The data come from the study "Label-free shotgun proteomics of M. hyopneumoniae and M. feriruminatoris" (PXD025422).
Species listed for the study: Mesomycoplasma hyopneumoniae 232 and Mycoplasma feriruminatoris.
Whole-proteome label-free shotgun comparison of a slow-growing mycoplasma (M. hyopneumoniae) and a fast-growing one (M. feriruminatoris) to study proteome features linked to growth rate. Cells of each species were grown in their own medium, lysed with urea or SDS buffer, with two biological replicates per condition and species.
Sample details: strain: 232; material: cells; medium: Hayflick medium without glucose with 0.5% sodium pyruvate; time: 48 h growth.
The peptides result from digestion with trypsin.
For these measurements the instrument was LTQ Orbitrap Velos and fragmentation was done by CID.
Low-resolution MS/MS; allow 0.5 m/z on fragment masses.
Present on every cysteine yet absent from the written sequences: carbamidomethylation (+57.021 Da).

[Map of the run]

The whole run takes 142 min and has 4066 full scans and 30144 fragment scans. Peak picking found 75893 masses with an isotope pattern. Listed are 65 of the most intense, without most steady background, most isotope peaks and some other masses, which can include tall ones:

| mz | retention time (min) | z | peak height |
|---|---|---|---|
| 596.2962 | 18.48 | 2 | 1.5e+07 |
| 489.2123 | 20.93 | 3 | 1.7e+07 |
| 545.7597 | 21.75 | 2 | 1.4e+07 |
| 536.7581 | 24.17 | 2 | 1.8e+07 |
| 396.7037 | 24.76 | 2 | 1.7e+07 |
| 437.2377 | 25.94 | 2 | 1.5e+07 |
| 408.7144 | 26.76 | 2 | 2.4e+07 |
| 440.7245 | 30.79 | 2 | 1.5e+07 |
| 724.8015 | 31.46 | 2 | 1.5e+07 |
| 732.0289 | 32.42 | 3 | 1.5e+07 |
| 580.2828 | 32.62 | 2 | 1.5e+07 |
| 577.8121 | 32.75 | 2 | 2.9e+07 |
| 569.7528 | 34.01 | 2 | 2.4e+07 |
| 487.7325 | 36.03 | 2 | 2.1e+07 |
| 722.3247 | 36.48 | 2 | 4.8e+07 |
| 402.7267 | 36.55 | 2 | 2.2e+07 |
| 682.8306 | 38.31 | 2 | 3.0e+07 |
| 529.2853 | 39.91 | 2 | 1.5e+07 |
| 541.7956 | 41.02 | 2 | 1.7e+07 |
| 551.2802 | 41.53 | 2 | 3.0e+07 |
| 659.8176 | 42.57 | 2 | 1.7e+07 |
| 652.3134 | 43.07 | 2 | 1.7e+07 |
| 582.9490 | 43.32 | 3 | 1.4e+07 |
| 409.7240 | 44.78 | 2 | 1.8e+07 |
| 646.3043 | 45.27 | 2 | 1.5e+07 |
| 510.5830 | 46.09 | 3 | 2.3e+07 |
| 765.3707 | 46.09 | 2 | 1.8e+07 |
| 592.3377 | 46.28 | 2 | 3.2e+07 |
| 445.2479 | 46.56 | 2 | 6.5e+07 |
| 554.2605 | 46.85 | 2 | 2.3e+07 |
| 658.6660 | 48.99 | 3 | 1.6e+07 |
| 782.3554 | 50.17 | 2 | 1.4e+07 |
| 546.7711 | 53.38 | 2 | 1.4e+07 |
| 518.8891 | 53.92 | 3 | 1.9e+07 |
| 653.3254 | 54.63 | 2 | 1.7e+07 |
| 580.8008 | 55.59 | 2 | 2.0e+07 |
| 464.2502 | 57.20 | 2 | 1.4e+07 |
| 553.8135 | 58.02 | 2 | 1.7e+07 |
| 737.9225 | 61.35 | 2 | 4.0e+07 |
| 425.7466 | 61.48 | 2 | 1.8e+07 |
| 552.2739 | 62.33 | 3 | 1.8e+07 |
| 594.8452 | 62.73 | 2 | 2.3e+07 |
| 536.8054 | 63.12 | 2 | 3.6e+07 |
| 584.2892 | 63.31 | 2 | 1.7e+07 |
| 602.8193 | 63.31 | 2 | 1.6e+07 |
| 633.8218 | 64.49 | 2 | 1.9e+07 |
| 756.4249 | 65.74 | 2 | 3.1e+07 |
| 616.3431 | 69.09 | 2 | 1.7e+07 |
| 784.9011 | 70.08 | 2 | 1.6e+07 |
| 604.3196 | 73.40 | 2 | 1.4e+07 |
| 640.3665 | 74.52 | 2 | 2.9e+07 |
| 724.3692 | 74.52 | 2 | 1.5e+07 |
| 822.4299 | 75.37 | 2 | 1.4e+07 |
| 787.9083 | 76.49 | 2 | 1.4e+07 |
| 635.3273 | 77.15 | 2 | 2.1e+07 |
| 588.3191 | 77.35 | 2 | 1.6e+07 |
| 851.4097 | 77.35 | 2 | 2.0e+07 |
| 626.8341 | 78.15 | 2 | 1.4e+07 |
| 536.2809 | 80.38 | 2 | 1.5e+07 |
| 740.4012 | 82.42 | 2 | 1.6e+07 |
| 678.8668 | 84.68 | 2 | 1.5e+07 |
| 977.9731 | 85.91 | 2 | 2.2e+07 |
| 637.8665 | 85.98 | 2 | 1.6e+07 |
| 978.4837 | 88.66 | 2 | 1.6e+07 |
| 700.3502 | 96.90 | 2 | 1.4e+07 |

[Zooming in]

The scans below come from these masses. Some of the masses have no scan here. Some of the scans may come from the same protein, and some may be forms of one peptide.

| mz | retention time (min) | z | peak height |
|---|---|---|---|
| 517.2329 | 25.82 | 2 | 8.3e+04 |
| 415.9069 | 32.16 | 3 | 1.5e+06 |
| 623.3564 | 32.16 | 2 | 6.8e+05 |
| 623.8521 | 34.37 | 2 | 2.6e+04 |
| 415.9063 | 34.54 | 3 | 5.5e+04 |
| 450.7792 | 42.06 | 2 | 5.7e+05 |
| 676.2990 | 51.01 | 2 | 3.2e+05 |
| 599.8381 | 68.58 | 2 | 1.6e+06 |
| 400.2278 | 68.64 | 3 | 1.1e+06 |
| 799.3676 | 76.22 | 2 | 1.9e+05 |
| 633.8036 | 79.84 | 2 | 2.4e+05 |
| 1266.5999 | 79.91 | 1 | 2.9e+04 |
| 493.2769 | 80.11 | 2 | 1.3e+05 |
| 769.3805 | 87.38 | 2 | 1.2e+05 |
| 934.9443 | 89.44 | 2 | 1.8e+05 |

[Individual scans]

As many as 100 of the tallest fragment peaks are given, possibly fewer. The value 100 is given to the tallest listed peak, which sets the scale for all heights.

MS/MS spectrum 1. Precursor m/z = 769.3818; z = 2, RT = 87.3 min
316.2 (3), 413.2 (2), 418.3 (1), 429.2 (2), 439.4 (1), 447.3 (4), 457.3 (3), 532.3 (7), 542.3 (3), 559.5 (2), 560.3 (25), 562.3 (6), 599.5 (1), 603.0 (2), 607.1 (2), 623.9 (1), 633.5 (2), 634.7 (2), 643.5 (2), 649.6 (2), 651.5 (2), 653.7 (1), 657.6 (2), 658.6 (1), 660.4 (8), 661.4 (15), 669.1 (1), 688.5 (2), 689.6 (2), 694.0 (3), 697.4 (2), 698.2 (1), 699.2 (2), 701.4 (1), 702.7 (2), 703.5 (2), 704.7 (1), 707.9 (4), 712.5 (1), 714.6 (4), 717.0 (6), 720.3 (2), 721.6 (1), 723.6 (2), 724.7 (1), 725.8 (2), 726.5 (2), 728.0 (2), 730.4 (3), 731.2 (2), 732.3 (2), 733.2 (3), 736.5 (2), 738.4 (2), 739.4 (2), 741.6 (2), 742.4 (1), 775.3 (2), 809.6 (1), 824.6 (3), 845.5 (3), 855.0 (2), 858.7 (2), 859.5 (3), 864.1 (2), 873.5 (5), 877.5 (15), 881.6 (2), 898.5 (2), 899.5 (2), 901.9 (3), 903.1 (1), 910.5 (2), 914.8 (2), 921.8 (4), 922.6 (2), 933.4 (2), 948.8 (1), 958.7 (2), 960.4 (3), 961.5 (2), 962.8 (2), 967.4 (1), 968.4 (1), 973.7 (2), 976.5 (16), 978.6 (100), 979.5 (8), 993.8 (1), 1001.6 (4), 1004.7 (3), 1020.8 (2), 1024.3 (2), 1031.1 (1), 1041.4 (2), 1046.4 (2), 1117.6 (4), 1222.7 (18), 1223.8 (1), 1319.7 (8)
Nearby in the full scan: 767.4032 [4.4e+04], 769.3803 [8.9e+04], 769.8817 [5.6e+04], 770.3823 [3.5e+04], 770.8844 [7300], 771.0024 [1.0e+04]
Rank 1: SDIPFPGYVGTNAIS
Confidence: very strong
Protein: NADH oxidase (NOxase) (nox, Q601A3, Mesomycoplasma hyopneumoniae)
Ions assigned:
978.6 → y10
560.3 → b5
1222.7 → y12
976.5 → b9
661.4 → y7
877.5 → b8
1319.7 → b13
979.5 → y10 13C
532.3 → a5
562.3 → y6
824.6 → y8
316.2 → b3
859.5 → b8-H2O
542.3 → b5-H2O
413.2 → b4
881.6 → y9
1223.8 → y12 13C

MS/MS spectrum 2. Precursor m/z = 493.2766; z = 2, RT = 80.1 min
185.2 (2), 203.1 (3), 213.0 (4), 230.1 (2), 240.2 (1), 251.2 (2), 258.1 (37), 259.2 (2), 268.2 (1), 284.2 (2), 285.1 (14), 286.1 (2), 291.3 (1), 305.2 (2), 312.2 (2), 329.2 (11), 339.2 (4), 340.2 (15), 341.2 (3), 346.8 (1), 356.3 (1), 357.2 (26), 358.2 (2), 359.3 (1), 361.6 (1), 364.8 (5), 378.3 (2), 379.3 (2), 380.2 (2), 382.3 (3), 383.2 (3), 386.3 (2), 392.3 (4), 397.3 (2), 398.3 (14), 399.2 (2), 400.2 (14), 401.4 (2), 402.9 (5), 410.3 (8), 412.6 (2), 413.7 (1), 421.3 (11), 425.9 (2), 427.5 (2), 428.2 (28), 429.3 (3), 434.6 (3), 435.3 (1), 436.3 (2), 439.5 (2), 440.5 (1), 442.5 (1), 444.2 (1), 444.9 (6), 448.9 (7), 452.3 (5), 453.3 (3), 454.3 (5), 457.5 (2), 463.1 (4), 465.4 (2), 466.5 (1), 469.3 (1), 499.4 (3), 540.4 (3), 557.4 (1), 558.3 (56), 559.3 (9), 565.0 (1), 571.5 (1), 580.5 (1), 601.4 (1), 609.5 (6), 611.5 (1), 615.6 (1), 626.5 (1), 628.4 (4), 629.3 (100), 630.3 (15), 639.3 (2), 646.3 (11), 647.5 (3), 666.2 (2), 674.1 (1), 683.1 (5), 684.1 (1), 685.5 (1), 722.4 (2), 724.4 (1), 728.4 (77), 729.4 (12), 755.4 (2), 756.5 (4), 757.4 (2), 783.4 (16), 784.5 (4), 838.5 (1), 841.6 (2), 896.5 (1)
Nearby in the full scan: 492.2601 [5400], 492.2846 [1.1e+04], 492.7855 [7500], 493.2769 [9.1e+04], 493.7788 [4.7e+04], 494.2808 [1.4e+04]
Rank 1: SGIVAAFHLA
Confidence: very strong
Protein: NADH oxidase (NOxase) (nox, Q601A3, Mesomycoplasma hyopneumoniae)
Ions assigned:
629.3 → y6
728.4 → y7
558.3 → y5
258.1 → b3
428.2 → b5
357.2 → b4
783.4 → b8
630.3 → y6 13C
340.2 → y3
400.2 → a5
729.4 → y7 13C
646.3 → b7
421.3 → y8 2+
329.2 → a4
559.3 → y5 13C
410.3 → b5-H2O
364.8 → y7 2+
339.2 → b4-H2O
628.4 → b7-H2O
784.5 → b8 13C
203.1 → y2
429.3 → b5 13C
499.4 → b6
841.6 → y8
358.2 → b4 13C

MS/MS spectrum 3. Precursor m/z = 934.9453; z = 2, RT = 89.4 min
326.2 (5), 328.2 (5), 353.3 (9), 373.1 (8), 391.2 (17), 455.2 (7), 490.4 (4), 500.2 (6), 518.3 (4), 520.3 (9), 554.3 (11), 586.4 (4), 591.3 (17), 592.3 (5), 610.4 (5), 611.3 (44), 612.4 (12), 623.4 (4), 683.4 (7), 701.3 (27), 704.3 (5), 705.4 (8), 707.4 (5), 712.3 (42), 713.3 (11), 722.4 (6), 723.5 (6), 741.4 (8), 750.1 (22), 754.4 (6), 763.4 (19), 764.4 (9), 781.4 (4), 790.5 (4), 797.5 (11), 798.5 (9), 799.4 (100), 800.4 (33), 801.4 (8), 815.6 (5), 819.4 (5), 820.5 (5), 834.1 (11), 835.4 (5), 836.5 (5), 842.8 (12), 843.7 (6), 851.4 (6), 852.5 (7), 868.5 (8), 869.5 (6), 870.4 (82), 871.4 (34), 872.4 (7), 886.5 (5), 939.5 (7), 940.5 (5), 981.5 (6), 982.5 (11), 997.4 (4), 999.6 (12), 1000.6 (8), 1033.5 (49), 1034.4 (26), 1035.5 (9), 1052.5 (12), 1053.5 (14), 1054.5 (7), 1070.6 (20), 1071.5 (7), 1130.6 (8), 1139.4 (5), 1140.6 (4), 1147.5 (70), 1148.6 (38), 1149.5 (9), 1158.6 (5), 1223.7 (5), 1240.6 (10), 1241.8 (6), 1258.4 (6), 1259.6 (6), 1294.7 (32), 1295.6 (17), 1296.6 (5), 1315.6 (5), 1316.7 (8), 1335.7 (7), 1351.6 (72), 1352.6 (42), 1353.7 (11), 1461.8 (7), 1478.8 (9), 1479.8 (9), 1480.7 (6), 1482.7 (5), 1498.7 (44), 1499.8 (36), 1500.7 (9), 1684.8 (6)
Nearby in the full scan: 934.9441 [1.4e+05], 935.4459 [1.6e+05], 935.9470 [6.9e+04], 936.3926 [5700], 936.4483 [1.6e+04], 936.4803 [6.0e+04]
Rank 1: AISVFGFNYASTGYSER
Confidence: very strong
Protein: NADH oxidase (NOxase) (nox, Q601A3, Mesomycoplasma hyopneumoniae)
Ions assigned:
799.4 → y7
870.4 → y8
1351.6 → y12
1147.5 → y10
1033.5 → y9
611.3 → y5
1498.7 → y13
712.3 → y6
1352.6 → y12 13C
1148.6 → y10 13C
1499.8 → y13 13C
871.4 → y8 13C
800.4 → y7 13C
1294.7 → y11
1034.4 → y9 13C
750.1 → y13 2+
1070.6 → b10
1295.6 → y11 13C
391.2 → y3
1053.5 → b10-NH3
1052.5 → b10-H2O
999.6 → b9
842.8 → y15 2+
612.4 → y5 13C
982.5 → b9-NH3
713.3 → y6 13C
834.1 → y15-H2O 2+
554.3 → y4
1240.6 → b12-H2O
1479.8 → b14 13C
353.3 → b4-H2O
1478.8 → b14
373.1 → y3-H2O
1000.6 → b9 13C
1130.6 → y10-NH3
1054.5 → b10-NH3 13C
1461.8 → b14-NH3
852.5 → y8-H2O
1071.5 → b10 13C
722.4 → b7
1684.8 → y15
500.2 → b5-H2O
1241.8 → b12-H2O 13C
981.5 → b9-H2O
1315.6 → b13
836.5 → b8
819.4 → b8-NH3
704.3 → b7-H2O
781.4 → y7-H2O
518.3 → b5
490.4 → a5

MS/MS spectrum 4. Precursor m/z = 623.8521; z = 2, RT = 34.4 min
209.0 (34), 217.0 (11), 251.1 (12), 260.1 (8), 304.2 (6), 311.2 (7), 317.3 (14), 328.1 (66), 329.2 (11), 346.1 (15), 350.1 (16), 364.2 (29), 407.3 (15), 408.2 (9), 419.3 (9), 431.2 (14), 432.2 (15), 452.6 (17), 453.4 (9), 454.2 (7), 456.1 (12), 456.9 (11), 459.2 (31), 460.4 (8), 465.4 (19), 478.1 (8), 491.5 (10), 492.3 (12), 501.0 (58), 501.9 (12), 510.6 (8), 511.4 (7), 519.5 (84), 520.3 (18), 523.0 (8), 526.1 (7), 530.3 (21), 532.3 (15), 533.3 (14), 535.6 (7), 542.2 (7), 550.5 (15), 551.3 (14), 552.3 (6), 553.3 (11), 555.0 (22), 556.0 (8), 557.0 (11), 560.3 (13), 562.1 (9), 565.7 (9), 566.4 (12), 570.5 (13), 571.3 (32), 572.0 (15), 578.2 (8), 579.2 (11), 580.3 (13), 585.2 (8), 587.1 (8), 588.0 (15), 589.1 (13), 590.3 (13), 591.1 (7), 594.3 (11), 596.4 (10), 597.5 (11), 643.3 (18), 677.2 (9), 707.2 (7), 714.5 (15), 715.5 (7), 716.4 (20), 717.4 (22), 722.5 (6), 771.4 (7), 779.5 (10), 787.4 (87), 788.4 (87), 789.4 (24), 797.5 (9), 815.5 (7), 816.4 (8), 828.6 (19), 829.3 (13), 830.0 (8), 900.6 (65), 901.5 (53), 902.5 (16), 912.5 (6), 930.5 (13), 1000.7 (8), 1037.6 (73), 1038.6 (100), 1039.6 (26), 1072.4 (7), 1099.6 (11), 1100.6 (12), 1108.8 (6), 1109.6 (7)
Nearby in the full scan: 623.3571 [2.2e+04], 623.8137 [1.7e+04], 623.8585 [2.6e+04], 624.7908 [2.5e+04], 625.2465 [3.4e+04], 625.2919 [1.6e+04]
Rank 1: HAHIALATN[Deamidated]AVK
Confidence: strong
Other contenders: HAHIALATNAVK via the M+1 peak - very weak
Either deamidation, or the instrument picked a heavier isotope.
Protein: NADH oxidase (NOxase) (nox, Q601A3, Mesomycoplasma hyopneumoniae)
Ions assigned for the first candidate:
1038.6 → y10
788.4 → y8
328.1 → b3-H2O
901.5 → y9
209.0 → b2
459.2 → b4
1039.6 → y10 13C
789.4 → y8 13C
717.4 → y7
530.3 → b5
643.3 → b6
902.5 → y9 13C
432.2 → y4
714.5 → b7
346.1 → b3
431.2 → a4
533.3 → y5
317.3 → y3
930.5 → b9
1100.6 → b11
797.5 → b8-H2O
460.4 → b4 13C
715.5 → b7 13C
1109.6 → y11
815.5 → b8
771.4 → y8-NH3
912.5 → b9-H2O

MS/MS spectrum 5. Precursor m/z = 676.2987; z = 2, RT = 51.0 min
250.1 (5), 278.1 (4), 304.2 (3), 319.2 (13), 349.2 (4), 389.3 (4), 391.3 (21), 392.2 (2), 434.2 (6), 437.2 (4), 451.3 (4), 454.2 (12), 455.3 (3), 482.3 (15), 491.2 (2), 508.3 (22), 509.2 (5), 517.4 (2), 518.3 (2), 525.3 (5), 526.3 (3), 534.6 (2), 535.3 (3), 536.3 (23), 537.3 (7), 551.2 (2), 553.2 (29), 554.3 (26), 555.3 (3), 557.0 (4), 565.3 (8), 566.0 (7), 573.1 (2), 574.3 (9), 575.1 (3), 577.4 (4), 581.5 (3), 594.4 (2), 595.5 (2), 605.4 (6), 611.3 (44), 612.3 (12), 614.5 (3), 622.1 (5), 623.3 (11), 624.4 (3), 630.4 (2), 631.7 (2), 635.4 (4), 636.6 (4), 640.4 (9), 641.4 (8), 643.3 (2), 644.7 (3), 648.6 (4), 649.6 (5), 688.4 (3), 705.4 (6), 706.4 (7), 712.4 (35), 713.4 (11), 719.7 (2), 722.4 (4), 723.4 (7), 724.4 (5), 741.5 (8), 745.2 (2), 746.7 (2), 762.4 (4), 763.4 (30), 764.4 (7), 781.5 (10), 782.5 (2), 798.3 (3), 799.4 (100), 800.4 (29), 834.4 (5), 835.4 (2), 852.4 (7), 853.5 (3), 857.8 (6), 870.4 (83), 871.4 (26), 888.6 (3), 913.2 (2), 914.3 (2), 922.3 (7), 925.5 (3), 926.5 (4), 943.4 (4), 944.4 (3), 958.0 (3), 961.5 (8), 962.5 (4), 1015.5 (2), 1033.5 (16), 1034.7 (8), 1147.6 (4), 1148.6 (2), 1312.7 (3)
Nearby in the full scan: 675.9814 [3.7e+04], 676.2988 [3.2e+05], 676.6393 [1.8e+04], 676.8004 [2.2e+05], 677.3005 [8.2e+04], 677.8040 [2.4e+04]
Relative to scan 3, this peptide measures about 517.29 Da lighter. The peaks in common include scan 3's y3, y4, y5, y6, y7, y8, y9 and y10. Shifted by that mass: that scan's b8 to 319.2 (b3 here), b9 to 482.3 (b4 here), b10 to 553.2 (b5 here), b13 to 798.3 (b8 here), b14 to 961.5 (b9 here).
Rank 1: GFNYASTGYSER
Confidence: very strong
Protein: NADH oxidase (NOxase) (nox, Q601A3, Mesomycoplasma hyopneumoniae)
Ions assigned:
799.4 → y7
870.4 → y8
611.3 → y5
712.4 → y6
553.2 → b5
800.4 → y7 13C
871.4 → y8 13C
554.3 → y4
536.3 → b5-NH3 or y4-H2O
508.3 → y9-H2O 2+
391.3 → y3
1033.5 → y9
482.3 → b4
319.2 → b3
612.3 → y5 13C
454.2 → a4
713.4 → y6 13C
623.3 → b6-NH3
781.5 → y7-H2O or b8-NH3
640.4 → b6
574.3 → y10 2+
961.5 → b9
741.5 → b7
565.3 → y10-H2O 2+
1034.7 → y9 13C
723.4 → b7-H2O
852.4 → y8-H2O
525.3 → a5
943.4 → b9-H2O
962.5 → b9 13C
1147.6 → y10
304.2 → y2
535.3 → b5-H2O
798.3 → b8
624.4 → b6-NH3 13C
555.3 → y4 13C
853.5 → y8-H2O 13C
1148.6 → y10 13C
1015.5 → y9-H2O
392.2 → y3 13C
594.4 → y5-NH3

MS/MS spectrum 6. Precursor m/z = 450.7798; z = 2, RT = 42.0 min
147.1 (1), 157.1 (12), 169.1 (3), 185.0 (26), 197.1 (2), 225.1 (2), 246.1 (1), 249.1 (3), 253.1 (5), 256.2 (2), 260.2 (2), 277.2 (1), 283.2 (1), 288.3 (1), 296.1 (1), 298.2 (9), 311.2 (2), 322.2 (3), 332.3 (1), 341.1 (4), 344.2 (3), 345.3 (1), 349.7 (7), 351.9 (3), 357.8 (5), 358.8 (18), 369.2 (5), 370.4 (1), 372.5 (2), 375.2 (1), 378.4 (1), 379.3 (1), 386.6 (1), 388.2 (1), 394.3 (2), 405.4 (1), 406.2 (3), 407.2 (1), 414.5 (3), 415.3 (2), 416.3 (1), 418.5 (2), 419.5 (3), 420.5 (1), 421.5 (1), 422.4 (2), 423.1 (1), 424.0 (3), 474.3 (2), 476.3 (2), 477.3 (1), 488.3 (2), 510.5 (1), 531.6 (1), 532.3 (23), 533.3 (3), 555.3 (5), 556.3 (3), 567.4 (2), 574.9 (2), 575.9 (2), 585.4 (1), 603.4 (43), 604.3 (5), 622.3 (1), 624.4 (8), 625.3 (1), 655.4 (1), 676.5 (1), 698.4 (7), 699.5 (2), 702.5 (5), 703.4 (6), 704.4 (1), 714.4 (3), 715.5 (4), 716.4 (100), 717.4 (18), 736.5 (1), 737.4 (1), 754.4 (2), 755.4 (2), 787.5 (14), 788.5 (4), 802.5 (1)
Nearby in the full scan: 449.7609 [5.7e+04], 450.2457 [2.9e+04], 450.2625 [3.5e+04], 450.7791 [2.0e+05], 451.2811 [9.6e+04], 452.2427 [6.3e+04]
Rank 1: IALATNAVK
Confidence: very strong
Protein: NADH oxidase (NOxase) (nox, Q601A3, Mesomycoplasma hyopneumoniae)
Ions assigned:
716.4 → y7
603.4 → y6
185.0 → b2
532.3 → y5
717.4 → y7 13C
358.8 → y7 2+
787.5 → y8
157.1 → a2
298.2 → b3
698.4 → y7-H2O
604.3 → y6 13C
369.2 → b4
788.5 → y8 13C
533.3 → y5 13C
754.4 → b8
370.4 → b4 13C

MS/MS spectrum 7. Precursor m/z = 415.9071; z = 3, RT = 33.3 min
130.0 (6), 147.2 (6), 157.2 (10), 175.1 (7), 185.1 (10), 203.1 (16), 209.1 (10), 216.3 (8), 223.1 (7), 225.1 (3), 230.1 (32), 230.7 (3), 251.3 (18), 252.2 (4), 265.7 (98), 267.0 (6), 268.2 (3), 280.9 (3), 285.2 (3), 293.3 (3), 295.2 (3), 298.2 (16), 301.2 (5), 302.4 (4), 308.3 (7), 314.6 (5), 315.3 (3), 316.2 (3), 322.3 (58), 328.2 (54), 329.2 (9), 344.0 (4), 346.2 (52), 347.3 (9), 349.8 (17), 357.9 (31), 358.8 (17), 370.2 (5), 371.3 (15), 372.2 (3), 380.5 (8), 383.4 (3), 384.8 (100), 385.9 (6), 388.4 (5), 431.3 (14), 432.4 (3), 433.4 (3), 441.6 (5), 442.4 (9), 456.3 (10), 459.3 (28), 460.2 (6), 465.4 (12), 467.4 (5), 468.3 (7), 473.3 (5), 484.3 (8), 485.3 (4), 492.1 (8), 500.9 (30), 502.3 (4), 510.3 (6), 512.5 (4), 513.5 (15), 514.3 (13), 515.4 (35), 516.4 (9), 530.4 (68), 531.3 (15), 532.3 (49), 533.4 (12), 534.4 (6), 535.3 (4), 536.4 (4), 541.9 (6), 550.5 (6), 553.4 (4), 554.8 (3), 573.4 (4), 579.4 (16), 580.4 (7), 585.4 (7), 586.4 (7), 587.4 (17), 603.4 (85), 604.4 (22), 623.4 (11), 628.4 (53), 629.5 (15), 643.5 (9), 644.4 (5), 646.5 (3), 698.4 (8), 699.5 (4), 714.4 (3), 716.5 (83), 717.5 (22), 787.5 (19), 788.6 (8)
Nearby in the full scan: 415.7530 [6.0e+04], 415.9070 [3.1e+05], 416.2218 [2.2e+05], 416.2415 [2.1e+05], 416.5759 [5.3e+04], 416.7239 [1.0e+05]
Relative to scan 4, the neutral mass is about 0.99 Da lighter. The peaks in common include that scan's b2, b3, b4, b5, b6 and b7.
Rank 1: HAHIALATNAVK
Confidence: very strong
Protein: NADH oxidase (NOxase) (nox, Q601A3, Mesomycoplasma hyopneumoniae)
Ions assigned:
265.7 → b5 2+
603.4 → y6
716.5 → y7
530.4 → b5
322.3 → b6 2+
328.2 → b3-H2O
346.2 → b3
532.3 → y5
230.1 → b4 2+
357.9 → b7 2+
500.9 → b10 2+
459.3 → b4
604.4 → y6 13C
717.5 → y7 13C
787.5 → y8
531.3 → b5 13C
431.3 → y4
465.4 → b9 2+
533.4 → y5 13C
209.1 → b2
456.3 → b9-H2O 2+
643.5 → b6
698.4 → y7-H2O
788.6 → y8 13C
460.2 → b4 13C
147.2 → y1
644.4 → b6 13C
699.5 → y7-H2O 13C
714.4 → b7
432.4 → y4 13C

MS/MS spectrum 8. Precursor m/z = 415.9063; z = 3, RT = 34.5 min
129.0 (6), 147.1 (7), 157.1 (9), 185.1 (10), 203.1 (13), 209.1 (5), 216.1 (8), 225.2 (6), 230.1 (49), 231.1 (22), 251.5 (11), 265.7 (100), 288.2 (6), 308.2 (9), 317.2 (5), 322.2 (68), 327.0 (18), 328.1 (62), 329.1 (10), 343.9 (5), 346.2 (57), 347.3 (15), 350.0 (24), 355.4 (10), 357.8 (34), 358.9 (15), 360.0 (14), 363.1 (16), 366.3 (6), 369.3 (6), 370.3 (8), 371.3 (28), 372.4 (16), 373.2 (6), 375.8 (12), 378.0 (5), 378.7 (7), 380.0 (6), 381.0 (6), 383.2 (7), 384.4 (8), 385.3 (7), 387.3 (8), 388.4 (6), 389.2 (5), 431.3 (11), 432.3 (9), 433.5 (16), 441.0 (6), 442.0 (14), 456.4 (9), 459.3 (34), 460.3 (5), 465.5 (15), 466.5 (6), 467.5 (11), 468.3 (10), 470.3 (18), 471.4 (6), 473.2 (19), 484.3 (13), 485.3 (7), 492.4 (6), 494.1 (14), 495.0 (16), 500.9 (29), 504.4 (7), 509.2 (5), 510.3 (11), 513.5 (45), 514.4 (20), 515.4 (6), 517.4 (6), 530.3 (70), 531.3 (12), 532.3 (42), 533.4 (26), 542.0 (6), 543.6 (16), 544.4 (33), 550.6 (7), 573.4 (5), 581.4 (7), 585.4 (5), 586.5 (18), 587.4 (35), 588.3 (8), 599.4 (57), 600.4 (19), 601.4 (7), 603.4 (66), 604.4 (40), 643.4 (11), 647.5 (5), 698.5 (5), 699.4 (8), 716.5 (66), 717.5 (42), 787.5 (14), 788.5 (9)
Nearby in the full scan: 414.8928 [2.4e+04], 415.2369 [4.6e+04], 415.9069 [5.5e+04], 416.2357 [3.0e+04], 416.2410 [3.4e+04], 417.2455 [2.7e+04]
Same precursor as scan 7. Shared peaks include that scan's b9 2+, b10 2+, y1, y4, y5, y6, y7 and y8.
Rank 1: HAHIALATNAVK
Confidence: very strong
Protein: NADH oxidase (NOxase) (nox, Q601A3, Mesomycoplasma hyopneumoniae)
Ions assigned:
265.7 → b5 2+
530.3 → b5
322.2 → b6 2+
603.4 → y6
716.5 → y7
328.1 → b3-H2O
346.2 → b3
230.1 → b4 2+
532.3 → y5
357.8 → b7 2+
459.3 → b4
500.9 → b10 2+
465.5 → b9 2+
787.5 → y8
531.3 → b5 13C
643.4 → b6
431.3 → y4
456.4 → b9-H2O 2+
788.5 → y8 13C
216.1 → y4 2+
147.1 → y1
460.3 → b4 13C
317.2 → y3
209.1 → b2
698.5 → y7-H2O

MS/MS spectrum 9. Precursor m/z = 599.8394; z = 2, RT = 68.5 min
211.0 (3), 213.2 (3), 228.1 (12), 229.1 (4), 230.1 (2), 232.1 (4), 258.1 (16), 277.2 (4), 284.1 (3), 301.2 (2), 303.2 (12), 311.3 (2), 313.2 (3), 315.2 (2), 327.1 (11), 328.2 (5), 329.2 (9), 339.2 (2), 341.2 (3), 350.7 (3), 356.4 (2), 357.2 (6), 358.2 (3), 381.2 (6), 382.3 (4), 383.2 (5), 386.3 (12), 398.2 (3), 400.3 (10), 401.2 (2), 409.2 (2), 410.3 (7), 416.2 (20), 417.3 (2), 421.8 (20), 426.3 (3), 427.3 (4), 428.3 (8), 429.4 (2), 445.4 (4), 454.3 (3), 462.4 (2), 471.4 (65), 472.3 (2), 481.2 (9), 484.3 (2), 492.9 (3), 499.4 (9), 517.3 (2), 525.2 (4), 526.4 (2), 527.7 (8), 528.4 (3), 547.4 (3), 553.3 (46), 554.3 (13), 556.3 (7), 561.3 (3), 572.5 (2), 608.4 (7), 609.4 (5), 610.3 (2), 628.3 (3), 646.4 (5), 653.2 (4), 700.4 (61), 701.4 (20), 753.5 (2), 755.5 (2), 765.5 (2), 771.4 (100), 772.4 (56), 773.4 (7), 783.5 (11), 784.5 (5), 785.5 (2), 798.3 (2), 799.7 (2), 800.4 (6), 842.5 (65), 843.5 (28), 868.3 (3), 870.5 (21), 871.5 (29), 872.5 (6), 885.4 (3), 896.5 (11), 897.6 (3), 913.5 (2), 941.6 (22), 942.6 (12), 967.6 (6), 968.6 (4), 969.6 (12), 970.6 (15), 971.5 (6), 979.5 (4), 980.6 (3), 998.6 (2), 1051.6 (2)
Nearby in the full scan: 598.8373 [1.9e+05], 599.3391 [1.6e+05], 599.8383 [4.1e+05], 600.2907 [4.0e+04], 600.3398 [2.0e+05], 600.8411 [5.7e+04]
Relative to scan 2, this peptide measures about 213.13 Da heavier. Recurring here: scan 2's b3, b4, b5, b6, b7 and b8. Shifted by that mass: scan 2's y2 to 416.2 (y4 here), y3 to 553.3 (y5 here), y5 to 771.4 (y7 here), y6 to 842.5 (y8 here), y7 to 941.6 (y9 here).
Rank 1: SGIVAAFHLAGR
Confidence: very strong
Protein: NADH oxidase (NOxase) (nox, Q601A3, Mesomycoplasma hyopneumoniae)
Ions assigned:
771.4 → y7
842.5 → y8
471.4 → y9 2+
700.4 → y6
772.4 → y7 13C
553.3 → y5
843.5 → y8 13C
941.6 → y9
416.2 → y4
421.8 → y8 2+
701.4 → y6 13C
258.1 → b3
554.3 → y5 13C
303.2 → y3
942.6 → y9 13C
386.3 → y7 2+
783.5 → b8
896.5 → b9
400.3 → a5
499.4 → b6
481.2 → b6-H2O
329.2 → a4
428.3 → b5
410.3 → b5-H2O
967.6 → b10
357.2 → b4
784.5 → b8 13C
646.4 → b7
232.1 → y2
968.6 → b10 13C
628.3 → b7-H2O
897.6 → b9 13C
398.2 → y4-H2O
417.3 → y4 13C
765.5 → b8-H2O
339.2 → b4-H2O
429.4 → b5 13C

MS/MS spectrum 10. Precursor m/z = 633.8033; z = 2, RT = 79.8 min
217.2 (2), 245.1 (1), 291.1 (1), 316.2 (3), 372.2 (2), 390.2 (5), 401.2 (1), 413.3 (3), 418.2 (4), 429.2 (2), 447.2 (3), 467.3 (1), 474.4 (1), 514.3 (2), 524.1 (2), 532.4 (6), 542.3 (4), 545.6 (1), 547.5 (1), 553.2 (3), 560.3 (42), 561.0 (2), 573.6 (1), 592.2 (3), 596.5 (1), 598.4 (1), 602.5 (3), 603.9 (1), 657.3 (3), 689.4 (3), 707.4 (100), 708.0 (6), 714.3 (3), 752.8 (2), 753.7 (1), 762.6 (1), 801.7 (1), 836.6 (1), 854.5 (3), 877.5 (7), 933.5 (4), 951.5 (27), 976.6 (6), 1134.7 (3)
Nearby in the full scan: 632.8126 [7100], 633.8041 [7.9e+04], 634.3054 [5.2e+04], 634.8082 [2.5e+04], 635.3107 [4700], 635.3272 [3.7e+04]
Compared with scan 1, this peptide measures about 271.16 Da lighter. The peaks in common include scan 1's b3, b4, b5, b8 and b9. Shifted by that mass: that scan's y7 to 390.2 (y4 here), y8 to 553.2 (y5 here), y10 to 707.4 (y7 here), y12 to 951.5 (y9 here).
Rank 1: SDIPFPGYVGTN
Confidence: very strong
Protein: NADH oxidase (NOxase) (nox, Q601A3, Mesomycoplasma hyopneumoniae)
Ions assigned:
707.4 → y7
560.3 → b5
951.5 → y9
877.5 → b8
532.4 → a5
976.6 → b9
390.2 → y4
542.3 → b5-H2O
933.5 → y9-H2O
657.3 → b6
316.2 → b3
592.2 → y6-H2O
413.3 → b4
714.3 → b7
553.2 → y5
1134.7 → b11
689.4 → y7-H2O
854.5 → y8

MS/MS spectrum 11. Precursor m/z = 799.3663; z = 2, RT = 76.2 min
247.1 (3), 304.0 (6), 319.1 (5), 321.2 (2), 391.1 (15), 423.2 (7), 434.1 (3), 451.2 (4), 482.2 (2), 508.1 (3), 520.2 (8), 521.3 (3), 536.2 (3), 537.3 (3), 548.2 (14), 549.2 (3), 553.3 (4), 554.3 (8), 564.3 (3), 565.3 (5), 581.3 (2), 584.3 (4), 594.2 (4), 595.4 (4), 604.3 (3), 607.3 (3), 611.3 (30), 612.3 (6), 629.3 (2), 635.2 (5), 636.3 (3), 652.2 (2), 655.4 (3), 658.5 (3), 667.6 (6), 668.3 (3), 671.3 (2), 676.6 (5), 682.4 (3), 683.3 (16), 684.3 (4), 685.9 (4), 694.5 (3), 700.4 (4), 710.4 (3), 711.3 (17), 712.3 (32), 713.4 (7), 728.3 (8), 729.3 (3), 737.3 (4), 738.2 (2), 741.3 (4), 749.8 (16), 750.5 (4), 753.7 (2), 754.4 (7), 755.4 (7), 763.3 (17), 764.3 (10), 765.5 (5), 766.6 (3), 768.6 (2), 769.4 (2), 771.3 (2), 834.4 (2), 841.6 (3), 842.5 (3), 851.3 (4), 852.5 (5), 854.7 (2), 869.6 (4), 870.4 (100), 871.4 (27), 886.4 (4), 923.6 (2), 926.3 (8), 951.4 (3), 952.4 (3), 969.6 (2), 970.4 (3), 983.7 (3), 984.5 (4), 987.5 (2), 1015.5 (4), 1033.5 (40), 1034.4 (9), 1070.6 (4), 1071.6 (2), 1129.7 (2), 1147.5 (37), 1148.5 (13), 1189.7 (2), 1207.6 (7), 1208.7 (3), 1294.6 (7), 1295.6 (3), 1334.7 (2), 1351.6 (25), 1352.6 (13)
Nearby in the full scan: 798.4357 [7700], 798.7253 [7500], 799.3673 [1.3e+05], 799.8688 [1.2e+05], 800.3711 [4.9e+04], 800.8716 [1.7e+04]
Against scan 5, this peptide measures about 246.14 Da heavier. Shared peaks include scan 5's y3, y4, y5, y6, y8, y9 and y10. Shifted by that mass: that scan's b3 to 565.3 (b5 here), b4 to 728.3 (b6 here), b6 to 886.4 (b8 here), b7 to 987.5 (b9 here), b9 to 1207.6 (b11 here).
Rank 1: VFGFNYASTGYSER
Confidence: very strong
Protein: NADH oxidase (NOxase) (nox, Q601A3, Mesomycoplasma hyopneumoniae)
Ions assigned:
870.4 → y8
1033.5 → y9
1147.5 → y10
712.3 → y6
611.3 → y5
871.4 → y8 13C
1351.6 → y12
711.3 → b6-NH3
749.8 → y13 2+
391.1 → y3
548.2 → b5-NH3
1352.6 → y12 13C
1148.5 → y10 13C
1034.4 → y9 13C
728.3 → b6
554.3 → y4
1207.6 → b11
713.4 → y6 13C
423.2 → a4
612.3 → y5 13C
565.3 → b5
451.2 → b4
594.2 → y5-NH3
886.4 → b8
1015.5 → y9-H2O
247.1 → b2
536.2 → y4-H2O
1208.7 → b11 13C
710.4 → b6-H2O
549.2 → b5-NH3 13C
729.3 → b6 13C
970.4 → b9-NH3
771.3 → a7
987.5 → b9

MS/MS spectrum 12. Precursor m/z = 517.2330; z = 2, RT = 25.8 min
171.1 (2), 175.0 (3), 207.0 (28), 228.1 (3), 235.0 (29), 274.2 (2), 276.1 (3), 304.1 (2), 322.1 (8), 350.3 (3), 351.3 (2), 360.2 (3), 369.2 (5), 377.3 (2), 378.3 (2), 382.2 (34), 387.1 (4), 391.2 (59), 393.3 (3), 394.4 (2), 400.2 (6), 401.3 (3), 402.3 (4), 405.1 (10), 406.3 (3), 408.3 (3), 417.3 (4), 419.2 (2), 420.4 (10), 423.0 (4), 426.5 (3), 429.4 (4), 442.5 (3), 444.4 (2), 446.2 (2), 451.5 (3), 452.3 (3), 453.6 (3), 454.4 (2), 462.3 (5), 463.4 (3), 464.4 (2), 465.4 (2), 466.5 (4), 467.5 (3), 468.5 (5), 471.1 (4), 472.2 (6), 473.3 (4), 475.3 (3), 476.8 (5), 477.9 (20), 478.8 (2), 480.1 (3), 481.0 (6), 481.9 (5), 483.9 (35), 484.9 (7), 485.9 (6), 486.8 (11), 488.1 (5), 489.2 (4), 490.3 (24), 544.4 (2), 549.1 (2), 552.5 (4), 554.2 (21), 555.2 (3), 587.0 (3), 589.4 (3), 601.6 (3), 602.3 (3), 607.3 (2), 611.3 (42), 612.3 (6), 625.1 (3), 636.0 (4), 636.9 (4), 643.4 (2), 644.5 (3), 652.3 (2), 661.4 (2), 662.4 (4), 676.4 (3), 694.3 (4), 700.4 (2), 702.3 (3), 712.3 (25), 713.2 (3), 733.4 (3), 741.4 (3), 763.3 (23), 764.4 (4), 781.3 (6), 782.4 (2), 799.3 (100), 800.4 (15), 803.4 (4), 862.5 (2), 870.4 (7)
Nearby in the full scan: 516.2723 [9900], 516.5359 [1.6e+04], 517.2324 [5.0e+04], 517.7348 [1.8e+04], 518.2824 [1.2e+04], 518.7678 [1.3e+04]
Compared with scan 5, this peptide measures about 318.13 Da lighter. Recurring here: scan 5's y3, y4, y5, y6, y7 and y8. Moved by the same mass: scan 5's b5 to 235.0 (b2 here), b6 to 322.1 (b3 here).
Rank 1: YASTGYSER
Confidence: very strong
Protein: NADH oxidase (NOxase) (nox, Q601A3, Mesomycoplasma hyopneumoniae)
Ions assigned:
799.3 → y7
391.2 → y3
611.3 → y5
235.0 → b2
207.0 → a2
712.3 → y6
554.2 → y4
800.4 → y7 13C
405.1 → b4-H2O
322.1 → b3
870.4 → y8
612.3 → y5 13C
781.3 → y7-H2O
694.3 → y6-H2O
713.2 → y6 13C
555.2 → y4 13C
175.0 → y1
406.3 → b4-H2O 13C

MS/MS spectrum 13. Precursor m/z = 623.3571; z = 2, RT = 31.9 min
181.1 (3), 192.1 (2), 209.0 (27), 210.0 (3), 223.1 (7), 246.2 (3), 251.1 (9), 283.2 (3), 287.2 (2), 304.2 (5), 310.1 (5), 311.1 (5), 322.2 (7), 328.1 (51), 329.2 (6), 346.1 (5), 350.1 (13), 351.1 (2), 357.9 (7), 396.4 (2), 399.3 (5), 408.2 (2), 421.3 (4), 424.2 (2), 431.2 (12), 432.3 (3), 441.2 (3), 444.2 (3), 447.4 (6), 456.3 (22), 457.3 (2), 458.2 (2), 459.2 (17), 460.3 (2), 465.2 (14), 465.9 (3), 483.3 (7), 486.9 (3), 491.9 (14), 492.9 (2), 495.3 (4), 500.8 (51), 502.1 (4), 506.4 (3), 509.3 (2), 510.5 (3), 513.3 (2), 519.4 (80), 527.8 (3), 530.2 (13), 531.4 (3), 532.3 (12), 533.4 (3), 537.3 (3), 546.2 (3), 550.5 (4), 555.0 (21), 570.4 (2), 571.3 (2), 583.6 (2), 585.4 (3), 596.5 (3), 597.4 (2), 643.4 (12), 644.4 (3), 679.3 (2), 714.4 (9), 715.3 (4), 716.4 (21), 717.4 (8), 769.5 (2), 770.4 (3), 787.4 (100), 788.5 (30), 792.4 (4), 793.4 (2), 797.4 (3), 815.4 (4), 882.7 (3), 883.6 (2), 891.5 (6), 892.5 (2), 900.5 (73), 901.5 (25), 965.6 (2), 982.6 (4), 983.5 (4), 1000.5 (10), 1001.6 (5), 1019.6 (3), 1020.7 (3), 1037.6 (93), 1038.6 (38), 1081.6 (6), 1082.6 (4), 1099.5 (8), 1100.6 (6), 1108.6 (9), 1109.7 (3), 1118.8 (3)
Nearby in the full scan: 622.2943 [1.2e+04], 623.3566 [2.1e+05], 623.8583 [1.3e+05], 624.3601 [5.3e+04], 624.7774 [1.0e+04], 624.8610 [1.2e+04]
The same neutral mass as scan 7, in a different charge state. Shared peaks include scan 7's b6, b7, b9 2+, b10 2+, y4, y5, y7 and y8.
Rank 1: HAHIALATNAVK
Confidence: very strong
Protein: NADH oxidase (NOxase) (nox, Q601A3, Mesomycoplasma hyopneumoniae)
Ions assigned:
787.4 → y8
1037.6 → y10
519.4 → y10 2+
900.5 → y9
328.1 → b3-H2O
500.8 → b10 2+
1038.6 → y10 13C
788.5 → y8 13C
209.0 → b2
901.5 → y9 13C
555.0 → y11 2+
716.4 → y7
459.2 → b4
465.2 → b9 2+
530.2 → b5
532.3 → y5
431.2 → y4
643.4 → b6
1000.5 → b10
1108.6 → y11
714.4 → b7
1099.5 → b11
717.4 → y7 13C
1081.6 → b11-H2O
1100.6 → b11 13C
1001.6 → b10 13C
346.1 → b3
815.4 → b8
715.3 → b7 13C
246.2 → y2
1109.7 → y11 13C
1019.6 → y10-H2O
441.2 → b4-H2O
770.4 → y8-NH3
531.4 → b5 13C
432.3 → y4 13C
644.4 → b6 13C
533.4 → y5 13C
585.4 → y6-H2O
181.1 → a2
797.4 → b8-H2O
460.3 → b4 13C

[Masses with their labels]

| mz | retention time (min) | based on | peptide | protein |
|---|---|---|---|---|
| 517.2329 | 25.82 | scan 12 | YASTGYSER | nox |
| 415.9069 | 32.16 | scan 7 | HAHIALATNAVK | nox |
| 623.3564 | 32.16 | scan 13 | HAHIALATNAVK | nox |
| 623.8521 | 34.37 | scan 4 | HAHIALATN[Deamidated]AVK | nox |
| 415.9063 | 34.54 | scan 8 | HAHIALATNAVK | nox |
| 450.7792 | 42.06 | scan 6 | IALATNAVK | nox |
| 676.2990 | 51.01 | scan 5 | GFNYASTGYSER | nox |
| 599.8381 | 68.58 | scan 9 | SGIVAAFHLAGR | nox |
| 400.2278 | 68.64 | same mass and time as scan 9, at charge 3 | SGIVAAFHLAGR | nox |
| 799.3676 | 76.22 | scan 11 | VFGFNYASTGYSER | nox |
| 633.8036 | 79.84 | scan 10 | SDIPFPGYVGTN | nox |
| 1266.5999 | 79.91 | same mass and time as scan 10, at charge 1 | SDIPFPGYVGTN | nox |
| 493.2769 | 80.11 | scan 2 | SGIVAAFHLA | nox |
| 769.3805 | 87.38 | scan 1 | SDIPFPGYVGTNAIS | nox |
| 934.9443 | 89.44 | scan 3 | AISVFGFNYASTGYSER | nox |

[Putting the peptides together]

- Scans 1, 2, 3, 4, 5, 6, 7, 8, 9, 10, 11, 12 and 13: 10 peptides of NADH oxidase (NOxase) (nox, Q601A3, Mesomycoplasma hyopneumoniae). These scans cover residues 296-348 of its 460 residues.